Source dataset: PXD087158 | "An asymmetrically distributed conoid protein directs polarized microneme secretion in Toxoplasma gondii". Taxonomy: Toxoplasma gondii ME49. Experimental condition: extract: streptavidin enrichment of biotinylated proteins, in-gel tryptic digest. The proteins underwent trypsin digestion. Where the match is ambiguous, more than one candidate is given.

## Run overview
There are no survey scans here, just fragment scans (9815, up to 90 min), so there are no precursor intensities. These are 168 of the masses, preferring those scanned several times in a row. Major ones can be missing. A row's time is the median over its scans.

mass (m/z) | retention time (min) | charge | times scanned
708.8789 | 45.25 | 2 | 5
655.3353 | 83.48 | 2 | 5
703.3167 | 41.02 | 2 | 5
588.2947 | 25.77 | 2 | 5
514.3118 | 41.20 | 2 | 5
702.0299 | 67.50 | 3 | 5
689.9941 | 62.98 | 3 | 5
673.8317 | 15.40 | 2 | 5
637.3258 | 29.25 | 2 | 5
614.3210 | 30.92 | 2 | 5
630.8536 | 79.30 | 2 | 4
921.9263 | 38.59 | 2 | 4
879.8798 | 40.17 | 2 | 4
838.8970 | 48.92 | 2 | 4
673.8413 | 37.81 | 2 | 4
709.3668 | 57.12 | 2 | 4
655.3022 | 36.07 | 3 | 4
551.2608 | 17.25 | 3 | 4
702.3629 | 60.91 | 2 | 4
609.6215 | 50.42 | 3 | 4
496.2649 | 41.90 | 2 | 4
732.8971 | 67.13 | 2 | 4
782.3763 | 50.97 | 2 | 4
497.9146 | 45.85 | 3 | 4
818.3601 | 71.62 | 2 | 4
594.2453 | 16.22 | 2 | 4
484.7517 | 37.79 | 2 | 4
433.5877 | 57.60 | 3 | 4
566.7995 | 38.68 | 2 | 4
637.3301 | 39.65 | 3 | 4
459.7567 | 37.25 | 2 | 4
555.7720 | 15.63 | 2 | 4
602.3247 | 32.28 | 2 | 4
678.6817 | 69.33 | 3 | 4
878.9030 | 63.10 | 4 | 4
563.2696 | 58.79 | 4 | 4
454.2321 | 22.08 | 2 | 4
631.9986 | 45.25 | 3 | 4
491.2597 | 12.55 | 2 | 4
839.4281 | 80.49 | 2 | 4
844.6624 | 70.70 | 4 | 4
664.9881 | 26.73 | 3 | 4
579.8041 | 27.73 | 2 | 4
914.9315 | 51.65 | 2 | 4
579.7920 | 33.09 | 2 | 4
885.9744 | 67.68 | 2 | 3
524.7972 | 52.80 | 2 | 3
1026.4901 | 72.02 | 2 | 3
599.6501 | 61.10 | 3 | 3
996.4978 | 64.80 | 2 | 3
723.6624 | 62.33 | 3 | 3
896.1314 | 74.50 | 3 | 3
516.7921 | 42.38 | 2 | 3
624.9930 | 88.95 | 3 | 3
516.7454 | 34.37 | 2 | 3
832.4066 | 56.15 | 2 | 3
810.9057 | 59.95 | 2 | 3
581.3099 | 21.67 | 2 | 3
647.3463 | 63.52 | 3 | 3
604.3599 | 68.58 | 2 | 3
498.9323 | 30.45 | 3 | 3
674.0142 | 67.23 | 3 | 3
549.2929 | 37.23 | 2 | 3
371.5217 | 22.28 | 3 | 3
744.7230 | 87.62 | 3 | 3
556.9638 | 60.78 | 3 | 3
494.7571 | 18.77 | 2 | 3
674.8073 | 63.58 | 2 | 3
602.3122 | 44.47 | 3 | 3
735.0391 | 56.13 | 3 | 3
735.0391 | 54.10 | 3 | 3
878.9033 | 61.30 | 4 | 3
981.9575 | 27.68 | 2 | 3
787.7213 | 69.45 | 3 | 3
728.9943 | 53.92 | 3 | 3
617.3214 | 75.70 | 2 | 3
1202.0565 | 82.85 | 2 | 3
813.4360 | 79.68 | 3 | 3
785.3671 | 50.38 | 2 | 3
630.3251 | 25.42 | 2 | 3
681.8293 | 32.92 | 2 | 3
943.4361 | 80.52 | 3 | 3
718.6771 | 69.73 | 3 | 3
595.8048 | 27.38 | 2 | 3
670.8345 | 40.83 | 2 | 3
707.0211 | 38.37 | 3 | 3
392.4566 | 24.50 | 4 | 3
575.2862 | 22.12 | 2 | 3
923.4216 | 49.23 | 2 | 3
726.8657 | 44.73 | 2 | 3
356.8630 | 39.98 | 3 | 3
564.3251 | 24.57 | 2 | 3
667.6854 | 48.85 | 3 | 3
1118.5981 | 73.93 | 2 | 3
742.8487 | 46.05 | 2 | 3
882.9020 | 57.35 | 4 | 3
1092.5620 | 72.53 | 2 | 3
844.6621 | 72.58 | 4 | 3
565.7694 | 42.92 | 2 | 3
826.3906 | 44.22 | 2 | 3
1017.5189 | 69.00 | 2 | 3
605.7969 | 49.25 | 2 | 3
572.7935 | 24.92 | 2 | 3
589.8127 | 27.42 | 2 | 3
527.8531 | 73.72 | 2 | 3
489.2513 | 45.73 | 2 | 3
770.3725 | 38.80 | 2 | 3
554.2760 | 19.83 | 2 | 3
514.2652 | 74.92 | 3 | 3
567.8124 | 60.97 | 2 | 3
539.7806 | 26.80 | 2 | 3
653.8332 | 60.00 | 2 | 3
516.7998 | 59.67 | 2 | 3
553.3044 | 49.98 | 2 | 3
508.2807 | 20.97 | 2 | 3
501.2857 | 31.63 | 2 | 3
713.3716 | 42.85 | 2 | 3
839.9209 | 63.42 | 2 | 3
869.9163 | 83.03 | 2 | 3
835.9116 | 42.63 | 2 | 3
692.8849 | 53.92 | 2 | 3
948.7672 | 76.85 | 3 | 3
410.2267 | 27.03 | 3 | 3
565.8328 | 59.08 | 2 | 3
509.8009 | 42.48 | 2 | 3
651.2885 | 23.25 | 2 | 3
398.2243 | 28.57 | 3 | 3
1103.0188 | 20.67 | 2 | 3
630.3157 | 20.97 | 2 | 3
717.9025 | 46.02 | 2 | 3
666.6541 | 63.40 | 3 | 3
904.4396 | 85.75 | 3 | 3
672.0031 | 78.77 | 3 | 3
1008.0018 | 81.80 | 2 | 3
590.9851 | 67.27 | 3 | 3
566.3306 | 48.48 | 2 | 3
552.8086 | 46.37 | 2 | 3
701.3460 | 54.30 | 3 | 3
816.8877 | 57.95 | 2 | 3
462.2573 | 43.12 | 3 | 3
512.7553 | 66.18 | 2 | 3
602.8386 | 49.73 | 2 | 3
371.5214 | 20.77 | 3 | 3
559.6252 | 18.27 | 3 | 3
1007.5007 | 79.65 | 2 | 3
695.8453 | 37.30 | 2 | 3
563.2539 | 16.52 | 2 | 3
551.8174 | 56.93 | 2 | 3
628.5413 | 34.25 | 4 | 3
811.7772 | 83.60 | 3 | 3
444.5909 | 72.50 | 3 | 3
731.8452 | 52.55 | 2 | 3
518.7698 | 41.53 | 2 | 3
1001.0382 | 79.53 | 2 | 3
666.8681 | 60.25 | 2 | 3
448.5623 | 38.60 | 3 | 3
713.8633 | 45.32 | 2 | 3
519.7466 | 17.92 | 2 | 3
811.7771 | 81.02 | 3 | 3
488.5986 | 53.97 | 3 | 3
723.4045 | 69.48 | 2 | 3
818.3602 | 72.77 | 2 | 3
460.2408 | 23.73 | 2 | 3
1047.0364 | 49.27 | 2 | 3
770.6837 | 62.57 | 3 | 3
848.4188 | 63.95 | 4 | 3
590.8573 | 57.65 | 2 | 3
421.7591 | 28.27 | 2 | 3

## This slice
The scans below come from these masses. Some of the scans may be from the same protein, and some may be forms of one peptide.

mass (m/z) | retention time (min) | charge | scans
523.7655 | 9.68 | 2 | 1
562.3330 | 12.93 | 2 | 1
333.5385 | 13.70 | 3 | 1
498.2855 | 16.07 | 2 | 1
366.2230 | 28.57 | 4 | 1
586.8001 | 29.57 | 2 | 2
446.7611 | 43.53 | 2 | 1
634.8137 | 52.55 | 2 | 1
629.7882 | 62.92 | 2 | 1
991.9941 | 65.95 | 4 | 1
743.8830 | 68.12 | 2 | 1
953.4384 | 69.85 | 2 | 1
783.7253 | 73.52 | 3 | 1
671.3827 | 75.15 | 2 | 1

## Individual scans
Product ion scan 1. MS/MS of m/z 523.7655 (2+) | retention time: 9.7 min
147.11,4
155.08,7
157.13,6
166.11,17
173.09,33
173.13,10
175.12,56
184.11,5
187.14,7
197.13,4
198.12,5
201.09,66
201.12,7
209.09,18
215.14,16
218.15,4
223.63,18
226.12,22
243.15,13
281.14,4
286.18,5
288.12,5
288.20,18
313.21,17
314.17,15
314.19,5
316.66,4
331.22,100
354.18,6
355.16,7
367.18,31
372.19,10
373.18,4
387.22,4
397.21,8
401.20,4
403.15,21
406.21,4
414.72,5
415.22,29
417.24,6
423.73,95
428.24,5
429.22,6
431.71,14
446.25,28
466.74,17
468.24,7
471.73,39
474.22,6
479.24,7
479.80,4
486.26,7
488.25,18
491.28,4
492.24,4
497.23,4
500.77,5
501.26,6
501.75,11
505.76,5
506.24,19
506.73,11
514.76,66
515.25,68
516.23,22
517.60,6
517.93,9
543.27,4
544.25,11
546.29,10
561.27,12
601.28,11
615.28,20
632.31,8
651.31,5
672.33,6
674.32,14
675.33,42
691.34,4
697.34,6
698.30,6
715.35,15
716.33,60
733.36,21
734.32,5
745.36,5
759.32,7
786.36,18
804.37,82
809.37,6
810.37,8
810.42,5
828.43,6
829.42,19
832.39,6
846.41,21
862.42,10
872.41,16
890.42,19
Top candidate: AEITADDRR [0.99]
Source protein: Uncharacterized protein (TGME49_305610, S8GG32)
Labelled peaks: 173.09 is a2, 175.12 is y1, 187.14 is IT-CO internal, 197.13 is IT-H2O internal, 201.09 is b2, 215.14 is IT internal, 281.14 is y4^2+, 286.18 is a3, 288.12 is TAD internal, 313.21 is y2-H2O, 314.17 is b3, 314.19 is y2-NH3, 316.66 is y5^2+, 331.22 is y2, 367.18 is y6^2+, 387.22 is a4, 397.21 is b4-H2O, 401.20 is ITAD internal, 403.15 is TADD internal, 414.72 is y7-H2O^2+, 415.22 is b4, 423.73 is y7^2+, 428.24 is y3-H2O, 429.22 is y3-NH3, 446.25 is y3, 468.24 is b5-H2O, 479.24 is y8-H2O^2+, 486.26 is b5, 488.25 is y8^2+, 514.76 is parent-H2O^2+, 515.25 is parent-NH3^2+, 543.27 is y4-H2O, 544.25 is y4-NH3, 561.27 is y4, 601.28 is b6, 615.28 is y5-NH3, 632.31 is y5, 698.30 is b7-H2O, 715.35 is y6-H2O, 716.33 is y6-NH3, 733.36 is y6, 828.43 is y7-H2O, 829.42 is y7-NH3, 872.41 is b8

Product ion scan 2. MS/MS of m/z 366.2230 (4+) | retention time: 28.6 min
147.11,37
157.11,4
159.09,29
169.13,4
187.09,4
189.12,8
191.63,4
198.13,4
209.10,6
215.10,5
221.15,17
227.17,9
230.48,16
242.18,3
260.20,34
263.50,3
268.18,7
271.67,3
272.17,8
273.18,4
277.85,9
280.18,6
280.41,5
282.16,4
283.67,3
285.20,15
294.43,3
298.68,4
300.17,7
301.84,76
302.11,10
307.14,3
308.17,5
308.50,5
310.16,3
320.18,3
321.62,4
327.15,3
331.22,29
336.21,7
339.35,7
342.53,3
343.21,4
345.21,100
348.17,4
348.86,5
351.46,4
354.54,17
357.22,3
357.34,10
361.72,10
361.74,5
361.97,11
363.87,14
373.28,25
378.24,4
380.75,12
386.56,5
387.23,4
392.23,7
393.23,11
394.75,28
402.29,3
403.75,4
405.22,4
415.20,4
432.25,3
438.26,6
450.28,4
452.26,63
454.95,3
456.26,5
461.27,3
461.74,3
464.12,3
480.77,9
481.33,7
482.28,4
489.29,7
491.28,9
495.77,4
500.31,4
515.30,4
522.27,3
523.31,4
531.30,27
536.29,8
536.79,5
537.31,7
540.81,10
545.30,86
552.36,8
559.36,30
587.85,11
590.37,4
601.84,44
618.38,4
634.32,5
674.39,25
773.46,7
Top candidate: RKPVAHVDWLLK [0.99]
Source protein: Uncharacterized protein (TGME49_305610, S8GG32)
Labelled peaks: 147.11 is y1, 159.09 is imm W, 191.63 is b3^2+, 209.10 is AH internal, 215.10 is VD internal, 230.48 is b6^3+, 242.18 is y2-H2O, 260.20 is y2, 263.50 is b7^3+, 268.18 is b2-NH3, 271.67 is y4-NH3^2+, 272.17 is WL-CO internal, 280.18 is y4^2+, 285.20 is b2, 300.17 is WL internal, 301.84 is b8^3+, 302.11 is DW internal, 308.17 is VAH internal, 336.21 is b6-H2O^2+, 345.21 is b6^2+, 361.72 is parent-H2O^4+, 361.97 is parent-NH3^4+, 363.87 is b9^3+, 373.28 is y3, 387.23 is y6^2+, 393.23 is y10^3+, 394.75 is b7^2+, 405.22 is PVAH internal, 415.20 is DWL internal, 452.26 is b8^2+, 481.33 is b4, 491.28 is y8^2+, 536.29 is b9-H2O^2+, 536.79 is b9-NH3^2+, 540.81 is y9^2+, 545.30 is b9^2+, 552.36 is b5, 559.36 is y4, 601.84 is b10^2+, 674.39 is y5, 773.46 is y6

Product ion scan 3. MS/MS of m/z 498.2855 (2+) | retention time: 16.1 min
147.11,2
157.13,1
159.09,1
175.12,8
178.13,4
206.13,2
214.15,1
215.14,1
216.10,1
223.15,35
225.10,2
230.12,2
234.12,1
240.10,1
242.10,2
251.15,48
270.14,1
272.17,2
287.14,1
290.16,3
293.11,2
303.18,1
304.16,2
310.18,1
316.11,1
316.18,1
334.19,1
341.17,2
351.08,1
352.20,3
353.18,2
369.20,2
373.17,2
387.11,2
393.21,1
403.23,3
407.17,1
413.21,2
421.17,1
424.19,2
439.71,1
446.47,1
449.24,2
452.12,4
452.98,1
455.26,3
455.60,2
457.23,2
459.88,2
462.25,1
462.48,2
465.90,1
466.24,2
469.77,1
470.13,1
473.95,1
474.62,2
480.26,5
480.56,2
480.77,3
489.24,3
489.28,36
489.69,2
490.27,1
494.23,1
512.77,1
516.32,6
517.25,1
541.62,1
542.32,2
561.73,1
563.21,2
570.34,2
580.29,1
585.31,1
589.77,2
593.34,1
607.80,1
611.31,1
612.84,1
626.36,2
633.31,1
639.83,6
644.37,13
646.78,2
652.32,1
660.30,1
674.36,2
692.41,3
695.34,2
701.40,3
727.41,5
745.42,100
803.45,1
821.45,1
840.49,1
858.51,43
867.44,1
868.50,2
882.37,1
Top candidate: HLTQLVER [0.99]
Source protein: Uncharacterized protein (TGME49_305610, S8GG32)
Labelled peaks: 175.12 is y1, 215.14 is LT internal, 223.15 is a2, 251.15 is b2, 287.14 is y2-NH3, 304.16 is y2, 334.19 is b3-H2O, 352.20 is b3, 403.23 is y3, 462.25 is b4-H2O, 480.26 is b4, 489.28 is parent-H2O^2+, 516.32 is y4, 593.34 is b5, 626.36 is y5-H2O, 644.37 is y5, 692.41 is b6, 727.41 is y6-H2O, 745.42 is y6, 803.45 is b7-H2O, 821.45 is b7, 840.49 is y7-H2O, 858.51 is y7

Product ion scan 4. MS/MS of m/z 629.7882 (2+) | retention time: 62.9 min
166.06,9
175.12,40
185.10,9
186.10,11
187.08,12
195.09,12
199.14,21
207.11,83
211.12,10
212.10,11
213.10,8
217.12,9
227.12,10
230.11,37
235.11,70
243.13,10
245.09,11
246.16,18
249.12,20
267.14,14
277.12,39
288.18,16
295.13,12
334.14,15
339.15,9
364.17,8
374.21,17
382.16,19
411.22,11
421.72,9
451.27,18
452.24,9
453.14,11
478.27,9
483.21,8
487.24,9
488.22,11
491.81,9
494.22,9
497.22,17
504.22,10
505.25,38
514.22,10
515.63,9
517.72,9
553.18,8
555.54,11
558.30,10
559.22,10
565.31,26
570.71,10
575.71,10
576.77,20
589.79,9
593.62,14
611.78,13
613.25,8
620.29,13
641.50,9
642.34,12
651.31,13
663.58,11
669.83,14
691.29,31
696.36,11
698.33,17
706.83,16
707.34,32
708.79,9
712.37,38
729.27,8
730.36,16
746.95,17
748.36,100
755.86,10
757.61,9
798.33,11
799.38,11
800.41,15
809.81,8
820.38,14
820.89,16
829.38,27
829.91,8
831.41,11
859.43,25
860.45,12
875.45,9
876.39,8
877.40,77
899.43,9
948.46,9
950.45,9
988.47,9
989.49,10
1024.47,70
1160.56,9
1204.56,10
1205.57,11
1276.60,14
Top candidate: SFFEGWMQAR [0.99]
Source protein: HotDog ACOT-type domain-containing protein (TGME49_265360, S8EZA3)
Labelled peaks: 207.11 is a2, 235.11 is b2, 246.16 is y2, 334.14 is FEG internal, 374.21 is y3, 488.22 is y4-NH3, 504.22 is y8-NH3^2+, 505.25 is y4, 748.36 is y6, 877.40 is y7, 1024.47 is y8

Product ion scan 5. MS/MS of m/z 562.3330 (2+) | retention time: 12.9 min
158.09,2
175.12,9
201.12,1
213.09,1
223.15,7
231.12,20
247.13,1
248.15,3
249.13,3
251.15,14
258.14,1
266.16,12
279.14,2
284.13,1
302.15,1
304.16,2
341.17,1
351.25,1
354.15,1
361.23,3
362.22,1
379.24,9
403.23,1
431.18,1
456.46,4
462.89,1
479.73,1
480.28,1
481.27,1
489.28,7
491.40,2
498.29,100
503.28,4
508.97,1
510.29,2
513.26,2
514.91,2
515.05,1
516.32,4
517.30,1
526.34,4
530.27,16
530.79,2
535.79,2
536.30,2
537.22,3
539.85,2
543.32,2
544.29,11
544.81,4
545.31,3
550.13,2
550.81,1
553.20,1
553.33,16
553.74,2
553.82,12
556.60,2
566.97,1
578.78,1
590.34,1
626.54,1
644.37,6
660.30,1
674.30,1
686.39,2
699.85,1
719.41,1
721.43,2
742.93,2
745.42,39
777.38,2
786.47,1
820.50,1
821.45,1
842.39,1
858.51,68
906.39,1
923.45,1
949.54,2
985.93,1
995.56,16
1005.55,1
Compared with scan 3, the neutral mass is about 128.09 Da heavier. Recurring here: that scan's y1, y2, y3, y4, y5, y6 and y7. Shifted by that mass: that scan's b2 to 379.24 (b3 here), b5 to 721.43 (b6 here), b6 to 820.50 (b7 here), b7 to 949.54 (b8 here).
Top candidate: KHLTQLVER [0.99]
Source protein: Uncharacterized protein (TGME49_305610, S8GG32)
Labelled peaks: 158.09 is y1-NH3, 175.12 is y1, 223.15 is HL-CO internal, 248.15 is b2-H2O, 249.13 is b2-NH3, 251.15 is HL internal, 266.16 is b2, 304.16 is y2, 351.25 is a3, 361.23 is b3-H2O, 362.22 is b3-NH3, 379.24 is b3, 403.23 is y3, 489.28 is y8-H2O^2+, 498.29 is y8^2+, 516.32 is y4, 553.33 is parent-H2O^2+, 553.82 is parent-NH3^2+, 590.34 is b5-H2O, 644.37 is y5, 721.43 is b6, 745.42 is y6, 820.50 is b7, 858.51 is y7, 949.54 is b8, 995.56 is y8

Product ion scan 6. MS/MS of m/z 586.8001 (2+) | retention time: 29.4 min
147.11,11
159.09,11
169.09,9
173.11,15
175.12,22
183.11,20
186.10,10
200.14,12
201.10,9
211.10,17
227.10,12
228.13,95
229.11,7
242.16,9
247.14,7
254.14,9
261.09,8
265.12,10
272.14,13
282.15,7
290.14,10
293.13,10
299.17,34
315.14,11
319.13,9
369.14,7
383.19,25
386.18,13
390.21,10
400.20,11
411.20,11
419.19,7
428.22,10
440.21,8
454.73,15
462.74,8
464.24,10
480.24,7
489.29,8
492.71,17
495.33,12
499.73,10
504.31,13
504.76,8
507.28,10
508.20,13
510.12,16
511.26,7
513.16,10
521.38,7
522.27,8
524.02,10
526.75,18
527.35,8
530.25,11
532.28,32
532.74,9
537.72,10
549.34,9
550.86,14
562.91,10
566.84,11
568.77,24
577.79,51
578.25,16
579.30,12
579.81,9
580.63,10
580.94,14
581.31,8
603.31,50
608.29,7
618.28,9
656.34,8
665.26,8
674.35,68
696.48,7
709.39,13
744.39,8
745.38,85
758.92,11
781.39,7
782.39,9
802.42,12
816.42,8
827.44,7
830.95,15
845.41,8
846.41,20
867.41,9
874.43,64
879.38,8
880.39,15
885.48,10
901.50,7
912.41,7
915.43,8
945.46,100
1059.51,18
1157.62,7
Top candidate: LNAEAAALEDR [0.99]
Source protein: Uncharacterized protein (TGME49_305610, S8GG32)
Labelled peaks: 175.12 is y1, 200.14 is a2, 228.13 is b2, 272.14 is y2-H2O, 282.15 is b3-NH3, 290.14 is y2, 299.17 is b3, 419.19 is y3, 464.24 is y9-H2O^2+, 532.28 is y4, 577.79 is parent-H2O^2+, 603.31 is y5, 656.34 is y6-H2O, 674.35 is y6, 745.38 is y7, 874.43 is y8, 945.46 is y9, 1059.51 is y10

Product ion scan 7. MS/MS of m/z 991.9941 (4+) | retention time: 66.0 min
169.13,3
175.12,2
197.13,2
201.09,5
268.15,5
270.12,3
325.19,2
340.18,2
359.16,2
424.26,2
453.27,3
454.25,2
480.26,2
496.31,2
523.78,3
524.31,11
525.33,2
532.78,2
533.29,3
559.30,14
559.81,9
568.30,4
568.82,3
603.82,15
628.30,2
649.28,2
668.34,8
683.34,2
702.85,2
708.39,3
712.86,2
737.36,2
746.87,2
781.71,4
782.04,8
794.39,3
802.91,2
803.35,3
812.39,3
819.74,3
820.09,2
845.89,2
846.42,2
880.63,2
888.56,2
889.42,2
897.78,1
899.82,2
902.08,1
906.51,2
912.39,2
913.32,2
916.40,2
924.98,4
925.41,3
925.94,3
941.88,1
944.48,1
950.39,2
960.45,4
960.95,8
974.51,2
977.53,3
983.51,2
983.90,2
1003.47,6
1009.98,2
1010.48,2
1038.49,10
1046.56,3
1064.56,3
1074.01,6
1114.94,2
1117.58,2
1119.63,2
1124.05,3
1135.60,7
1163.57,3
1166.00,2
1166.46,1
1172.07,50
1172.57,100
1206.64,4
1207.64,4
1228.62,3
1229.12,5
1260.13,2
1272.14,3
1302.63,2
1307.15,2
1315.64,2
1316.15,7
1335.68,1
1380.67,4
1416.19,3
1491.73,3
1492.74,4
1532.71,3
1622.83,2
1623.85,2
Top candidate: LPELAPSPTASAAESSLPVAGVAASSATEGELPEKEESER [0.98]
Source protein: Uncharacterized protein (TGME49_305610, S8GG32)
Labelled peaks: 175.12 is y1, 325.19 is PVAG internal, 340.18 is b3, 359.16 is SAAE internal, 424.26 is PVAGV internal, 453.27 is b4, 496.31 is a5, 524.31 is b5, 649.28 is y5, 708.39 is b7, 781.71 is y23^3+, 782.04 is y23^3+ M+1, 845.89 is y15^2+, 889.42 is y16^2+, 906.51 is b9, 916.40 is y17-NH3^2+, 960.45 is y18^2+, 960.95 is y18^2+ M+1, 977.53 is b10, 1003.47 is y8, 1009.98 is y19^2+, 1010.48 is y19^2+ M+1, 1038.49 is y20^2+, 1046.56 is b11-H2O, 1064.56 is b11, 1074.01 is y21^2+, 1117.58 is b12-H2O, 1135.60 is b12, 1163.57 is y23-NH3^2+, 1172.07 is y23^2+, 1172.57 is y23^2+ M+1, 1206.64 is b13, 1207.64 is b13 M+1, 1228.62 is y24^2+, 1229.12 is y24^2+ M+1, 1272.14 is y25^2+, 1302.63 is y11, 1307.15 is y26-NH3^2+, 1315.64 is y26^2+, 1335.68 is b14, 1491.73 is b16-H2O, 1492.74 is b16-H2O M+1, 1532.71 is y13, 1622.83 is b17

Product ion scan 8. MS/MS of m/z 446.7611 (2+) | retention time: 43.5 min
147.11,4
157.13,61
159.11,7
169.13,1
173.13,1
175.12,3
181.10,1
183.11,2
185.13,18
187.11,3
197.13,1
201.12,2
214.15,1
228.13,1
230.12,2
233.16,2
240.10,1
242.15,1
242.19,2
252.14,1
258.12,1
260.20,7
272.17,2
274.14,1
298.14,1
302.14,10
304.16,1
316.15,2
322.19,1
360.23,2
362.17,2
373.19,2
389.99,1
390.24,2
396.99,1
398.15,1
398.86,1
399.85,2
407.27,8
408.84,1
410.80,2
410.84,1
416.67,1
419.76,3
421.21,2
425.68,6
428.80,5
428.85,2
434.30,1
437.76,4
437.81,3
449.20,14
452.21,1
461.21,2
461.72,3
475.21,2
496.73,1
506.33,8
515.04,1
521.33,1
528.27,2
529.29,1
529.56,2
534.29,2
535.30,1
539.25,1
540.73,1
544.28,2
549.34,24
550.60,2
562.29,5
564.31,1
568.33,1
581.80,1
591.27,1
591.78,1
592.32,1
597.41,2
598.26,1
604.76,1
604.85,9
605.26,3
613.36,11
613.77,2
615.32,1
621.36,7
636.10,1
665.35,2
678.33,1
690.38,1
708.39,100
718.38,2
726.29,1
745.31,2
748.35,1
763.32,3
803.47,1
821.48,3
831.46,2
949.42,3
Top candidate: AISDVFIK [0.99]
Source protein: Uncharacterized protein (TGME49_305610, S8GG32)
Labelled peaks: 147.11 is y1, 157.13 is a2, 173.13 is IS-CO internal, 183.11 is IS-H2O internal, 185.13 is b2, 201.12 is IS internal, 242.19 is y2-H2O, 260.20 is y2, 298.14 is ISD-H2O internal, 302.14 is SDV internal, 316.15 is ISD internal, 360.23 is VFI internal, 362.17 is DVF internal, 390.24 is y3-NH3, 407.27 is y3, 437.76 is parent-H2O^2+, 449.20 is SDVF internal, 506.33 is y4, 615.32 is b6-H2O, 621.36 is y5, 690.38 is y6-H2O, 708.39 is y6, 803.47 is y7-H2O, 821.48 is y7

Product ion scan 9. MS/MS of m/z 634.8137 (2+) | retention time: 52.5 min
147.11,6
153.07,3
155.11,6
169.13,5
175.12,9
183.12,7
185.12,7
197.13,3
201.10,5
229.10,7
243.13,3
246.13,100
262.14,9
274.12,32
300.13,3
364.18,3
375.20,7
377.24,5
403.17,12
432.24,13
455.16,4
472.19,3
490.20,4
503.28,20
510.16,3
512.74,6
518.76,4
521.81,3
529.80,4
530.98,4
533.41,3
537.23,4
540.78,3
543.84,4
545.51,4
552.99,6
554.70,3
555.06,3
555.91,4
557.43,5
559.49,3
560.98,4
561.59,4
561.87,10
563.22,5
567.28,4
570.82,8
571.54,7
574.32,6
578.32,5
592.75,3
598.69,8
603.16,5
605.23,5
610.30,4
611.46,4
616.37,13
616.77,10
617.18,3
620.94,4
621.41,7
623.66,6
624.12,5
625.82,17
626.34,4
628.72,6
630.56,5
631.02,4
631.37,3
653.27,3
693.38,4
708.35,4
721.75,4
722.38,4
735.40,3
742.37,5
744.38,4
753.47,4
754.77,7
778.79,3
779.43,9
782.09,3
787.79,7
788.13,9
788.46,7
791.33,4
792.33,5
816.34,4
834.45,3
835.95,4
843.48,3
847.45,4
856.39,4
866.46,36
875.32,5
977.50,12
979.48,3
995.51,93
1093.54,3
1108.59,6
Top candidate: C(+57.02)IESYIAGLDK [0.99]
Source protein: Uncharacterized protein (TGME49_305610, S8GG32)
Labelled peaks: 243.13 is IE internal, 246.13 is a2, 262.14 is y2, 274.12 is b2, 403.17 is b3, 432.24 is y4, 503.28 is y5, 616.37 is y6, 779.43 is y7, 866.46 is y8, 977.50 is y9-H2O, 995.51 is y9, 1108.59 is y10

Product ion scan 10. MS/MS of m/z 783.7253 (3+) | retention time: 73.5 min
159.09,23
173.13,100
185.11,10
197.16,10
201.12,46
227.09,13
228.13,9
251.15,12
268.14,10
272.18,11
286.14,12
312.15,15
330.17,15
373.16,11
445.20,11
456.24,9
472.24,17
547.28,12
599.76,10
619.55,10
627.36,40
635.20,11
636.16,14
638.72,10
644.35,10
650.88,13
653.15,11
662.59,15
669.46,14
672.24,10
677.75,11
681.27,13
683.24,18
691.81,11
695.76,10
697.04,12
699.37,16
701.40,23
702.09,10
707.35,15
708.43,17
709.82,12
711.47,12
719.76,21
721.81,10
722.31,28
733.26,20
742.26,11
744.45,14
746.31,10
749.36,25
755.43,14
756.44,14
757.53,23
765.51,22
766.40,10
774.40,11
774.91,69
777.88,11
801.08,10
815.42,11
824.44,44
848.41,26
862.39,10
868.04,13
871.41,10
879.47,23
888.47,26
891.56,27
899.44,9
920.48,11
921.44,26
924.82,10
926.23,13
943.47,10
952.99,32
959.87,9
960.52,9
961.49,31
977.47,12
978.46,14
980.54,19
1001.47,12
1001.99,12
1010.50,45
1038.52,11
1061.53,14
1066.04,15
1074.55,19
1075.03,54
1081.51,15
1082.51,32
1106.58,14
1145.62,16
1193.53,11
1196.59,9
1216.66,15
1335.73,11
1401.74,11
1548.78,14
Top candidate: SLEDEQVFNAAALLVSDDREK [0.99]
Source protein: Uncharacterized protein (TGME49_305610, S8GG32)
Labelled peaks: 173.13 is a2, 201.12 is b2, 312.15 is b3-H2O, 330.17 is b3, 472.24 is y8-H2O^2+, 547.28 is y4, 644.35 is y12^2+, 774.91 is y14^2+, 824.44 is y15^2+, 848.41 is y7, 879.47 is y16-H2O^2+, 888.47 is y16^2+, 952.99 is y17^2+, 961.49 is y8, 1001.99 is y18-NH3^2+, 1010.50 is y18^2+, 1075.03 is y19^2+, 1145.62 is y10, 1216.66 is y11, 1401.74 is y13

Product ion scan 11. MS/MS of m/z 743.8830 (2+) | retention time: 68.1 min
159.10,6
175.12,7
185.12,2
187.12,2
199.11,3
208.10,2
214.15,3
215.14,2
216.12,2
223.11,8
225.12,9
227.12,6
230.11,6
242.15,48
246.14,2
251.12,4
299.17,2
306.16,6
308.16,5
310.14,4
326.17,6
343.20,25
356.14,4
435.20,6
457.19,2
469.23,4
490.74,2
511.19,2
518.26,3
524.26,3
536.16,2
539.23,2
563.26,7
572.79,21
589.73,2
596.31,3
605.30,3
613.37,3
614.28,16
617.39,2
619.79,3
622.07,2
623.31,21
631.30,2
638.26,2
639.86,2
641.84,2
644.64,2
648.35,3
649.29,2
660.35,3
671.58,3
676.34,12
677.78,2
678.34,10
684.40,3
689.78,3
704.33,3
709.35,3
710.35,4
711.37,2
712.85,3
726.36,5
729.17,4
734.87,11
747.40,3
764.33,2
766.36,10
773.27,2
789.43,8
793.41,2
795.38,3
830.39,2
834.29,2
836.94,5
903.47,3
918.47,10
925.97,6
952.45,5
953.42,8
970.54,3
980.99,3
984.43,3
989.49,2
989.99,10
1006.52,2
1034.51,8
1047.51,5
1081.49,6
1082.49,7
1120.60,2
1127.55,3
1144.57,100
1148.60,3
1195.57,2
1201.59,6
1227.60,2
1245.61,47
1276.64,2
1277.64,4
Top candidate: LQTPEELLQEMR [0.99]
Source protein: Uncharacterized protein (TGME49_305610, S8GG32)
Labelled peaks: 175.12 is y1, 214.15 is a2, 225.12 is b2-NH3, 230.11 is QT internal, 242.15 is b2, 306.16 is y2, 326.17 is b3-NH3, 343.20 is b3, 435.20 is y3, 457.19 is TPEE internal, 469.23 is PEEL internal, 524.26 is y8^2+, 563.26 is y4, 572.79 is y9^2+, 623.31 is y10^2+, 676.34 is y5, 678.34 is y11-H2O^2+, 734.87 is parent-H2O^2+, 789.43 is y6, 793.41 is b7-H2O, 918.47 is y7, 1047.51 is y8, 1127.55 is y9-NH3, 1144.57 is y9, 1227.60 is y10-H2O, 1245.61 is y10

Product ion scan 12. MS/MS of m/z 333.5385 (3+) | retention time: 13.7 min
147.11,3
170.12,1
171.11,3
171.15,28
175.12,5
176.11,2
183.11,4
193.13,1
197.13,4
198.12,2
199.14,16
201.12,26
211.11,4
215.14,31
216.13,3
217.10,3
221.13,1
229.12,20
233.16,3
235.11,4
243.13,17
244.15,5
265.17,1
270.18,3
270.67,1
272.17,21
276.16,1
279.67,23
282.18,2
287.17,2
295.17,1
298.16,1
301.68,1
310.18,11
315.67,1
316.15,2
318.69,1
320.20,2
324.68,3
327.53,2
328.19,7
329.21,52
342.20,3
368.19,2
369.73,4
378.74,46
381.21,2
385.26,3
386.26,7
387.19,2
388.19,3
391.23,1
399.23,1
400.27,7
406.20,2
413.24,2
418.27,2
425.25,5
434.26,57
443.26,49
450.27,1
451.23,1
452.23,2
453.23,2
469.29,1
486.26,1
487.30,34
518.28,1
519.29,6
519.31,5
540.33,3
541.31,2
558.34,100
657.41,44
Top candidate: LEVVASKPR [0.99]
Source protein: Uncharacterized protein (TGME49_305610, S8GG32)
Labelled peaks: 171.11 is VA internal, 171.15 is VV-CO internal, 175.12 is y1, 198.12 is SK-H2O internal, 199.14 is VV internal, 201.12 is EV-CO internal, 211.11 is EV-H2O internal, 215.14 is a2, 216.13 is SK internal, 229.12 is EV internal, 243.13 is b2, 244.15 is y4^2+, 270.18 is VVA internal, 270.67 is y5-H2O^2+, 272.17 is y2, 279.67 is y5^2+, 287.17 is ASK internal, 310.18 is EVV-H2O internal, 320.20 is y6-H2O^2+, 327.53 is parent-H2O^3+, 328.19 is EVV internal, 329.21 is y6^2+, 342.20 is b3, 369.73 is y7-H2O^2+, 378.74 is y7^2+, 399.23 is EVVA internal, 400.27 is y3, 434.26 is y8-H2O^2+, 443.26 is y8^2+, 469.29 is y4-H2O, 487.30 is y4, 540.33 is y5-H2O, 541.31 is y5-NH3, 558.34 is y5, 657.41 is y6

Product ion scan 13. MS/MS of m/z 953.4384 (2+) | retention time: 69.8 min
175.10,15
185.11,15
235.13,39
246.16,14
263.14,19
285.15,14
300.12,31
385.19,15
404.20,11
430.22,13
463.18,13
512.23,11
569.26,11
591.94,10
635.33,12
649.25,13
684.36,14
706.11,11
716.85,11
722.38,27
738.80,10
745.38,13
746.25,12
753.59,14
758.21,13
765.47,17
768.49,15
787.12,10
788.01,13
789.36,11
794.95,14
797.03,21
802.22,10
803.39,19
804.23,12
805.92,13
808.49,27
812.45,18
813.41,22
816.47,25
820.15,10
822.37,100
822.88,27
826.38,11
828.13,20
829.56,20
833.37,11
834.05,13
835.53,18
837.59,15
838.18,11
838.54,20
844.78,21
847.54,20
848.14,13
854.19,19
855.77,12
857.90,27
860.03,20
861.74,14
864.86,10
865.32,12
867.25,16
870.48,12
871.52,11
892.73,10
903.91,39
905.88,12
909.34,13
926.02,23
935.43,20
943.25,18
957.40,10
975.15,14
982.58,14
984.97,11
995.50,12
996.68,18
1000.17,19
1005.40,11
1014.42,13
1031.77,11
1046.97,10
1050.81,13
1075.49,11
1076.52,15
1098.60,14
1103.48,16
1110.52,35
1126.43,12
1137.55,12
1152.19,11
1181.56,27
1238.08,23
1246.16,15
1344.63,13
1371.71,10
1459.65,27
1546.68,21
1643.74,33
Top candidate: VYPSDYADC(+57.02)ISFLEAR [0.99]
Source protein: HotDog ACOT-type domain-containing protein (TGME49_265360, S8EZA3)
Labelled peaks: 246.16 is y2, 263.14 is b2, 649.25 is PSDYAD internal, 722.38 is y6, 822.37 is y14^2+, 903.91 is y15^2+, 995.50 is y8, 1110.52 is y9, 1181.56 is y10, 1344.63 is y11, 1459.65 is y12, 1546.68 is y13, 1643.74 is y14

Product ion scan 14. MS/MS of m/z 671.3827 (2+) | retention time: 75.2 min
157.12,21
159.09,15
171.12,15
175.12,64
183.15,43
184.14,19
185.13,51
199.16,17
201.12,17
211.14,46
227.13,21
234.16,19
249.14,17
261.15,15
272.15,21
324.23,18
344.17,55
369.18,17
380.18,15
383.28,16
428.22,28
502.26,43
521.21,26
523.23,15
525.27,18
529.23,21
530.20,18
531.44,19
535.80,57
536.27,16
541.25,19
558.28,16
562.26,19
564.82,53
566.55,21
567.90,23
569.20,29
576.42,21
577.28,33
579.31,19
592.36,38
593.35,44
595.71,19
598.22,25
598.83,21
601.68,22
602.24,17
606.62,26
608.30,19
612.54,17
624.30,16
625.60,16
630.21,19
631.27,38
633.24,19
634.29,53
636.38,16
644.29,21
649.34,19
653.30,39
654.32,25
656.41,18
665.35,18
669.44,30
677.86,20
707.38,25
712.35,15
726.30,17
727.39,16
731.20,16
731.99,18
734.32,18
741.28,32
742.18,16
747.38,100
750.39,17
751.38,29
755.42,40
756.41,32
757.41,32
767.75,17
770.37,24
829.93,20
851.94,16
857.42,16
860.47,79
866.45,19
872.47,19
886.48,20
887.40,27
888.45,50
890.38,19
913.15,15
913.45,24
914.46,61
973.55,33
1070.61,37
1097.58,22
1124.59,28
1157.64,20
Top candidate: ALSPLLLLDC(+57.02)AR [0.99]
Source protein: Metallo-beta-lactamase domain-containing protein (TGME49_305640, S8F1R0)
Labelled peaks: 175.12 is y1, 185.13 is b2, 521.21 is y4, 535.80 is y9^2+, 634.29 is y5, 747.38 is y6, 860.47 is y7, 973.55 is y8, 1070.61 is y9, 1157.64 is y10

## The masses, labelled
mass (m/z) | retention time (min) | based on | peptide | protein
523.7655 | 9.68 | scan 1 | AEITADDRR | Uncharacterized protein (S8GG32)
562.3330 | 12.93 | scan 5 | KHLTQLVER | Uncharacterized protein (S8GG32)
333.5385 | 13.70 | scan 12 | LEVVASKPR | Uncharacterized protein (S8GG32)
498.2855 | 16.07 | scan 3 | HLTQLVER | Uncharacterized protein (S8GG32)
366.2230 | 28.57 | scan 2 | RKPVAHVDWLLK | Uncharacterized protein (S8GG32)
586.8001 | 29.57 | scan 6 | LNAEAAALEDR | Uncharacterized protein (S8GG32)
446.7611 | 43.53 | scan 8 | AISDVFIK | Uncharacterized protein (S8GG32)
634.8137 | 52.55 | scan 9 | C(+57.02)IESYIAGLDK | Uncharacterized protein (S8GG32)
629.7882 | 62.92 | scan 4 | SFFEGWMQAR | HotDog ACOT-type domain-containing protein (S8EZA3)
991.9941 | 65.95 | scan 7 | LPELAPSPTASAAESSLPVAGVAASSATEGELPEKEESER | Uncharacterized protein (S8GG32)
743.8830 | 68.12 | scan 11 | LQTPEELLQEMR | Uncharacterized protein (S8GG32)
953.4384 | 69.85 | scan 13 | VYPSDYADC(+57.02)ISFLEAR | HotDog ACOT-type domain-containing protein (S8EZA3)
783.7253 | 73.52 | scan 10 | SLEDEQVFNAAALLVSDDREK | Uncharacterized protein (S8GG32)
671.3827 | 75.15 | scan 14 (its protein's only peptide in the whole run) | ALSPLLLLDC(+57.02)AR | Metallo-beta-lactamase domain-containing protein (S8F1R0) (rests on one peptide)

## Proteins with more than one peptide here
- Scans 1, 2, 3, 5, 6, 7, 8, 9, 10, 11 and 12: 11 peptides of Uncharacterized protein (TGME49_305610, S8GG32). These scans cover residues 54-64, 75-95, 140-148, 167-206, 337-348, 364-371, 389-406, 411-421 and 449-460 of its 481 residues.
- Scans 4 and 13: 2 peptides of HotDog ACOT-type domain-containing protein (TGME49_265360, S8EZA3). These scans cover residues 149-158 and 487-502 of its 516 residues.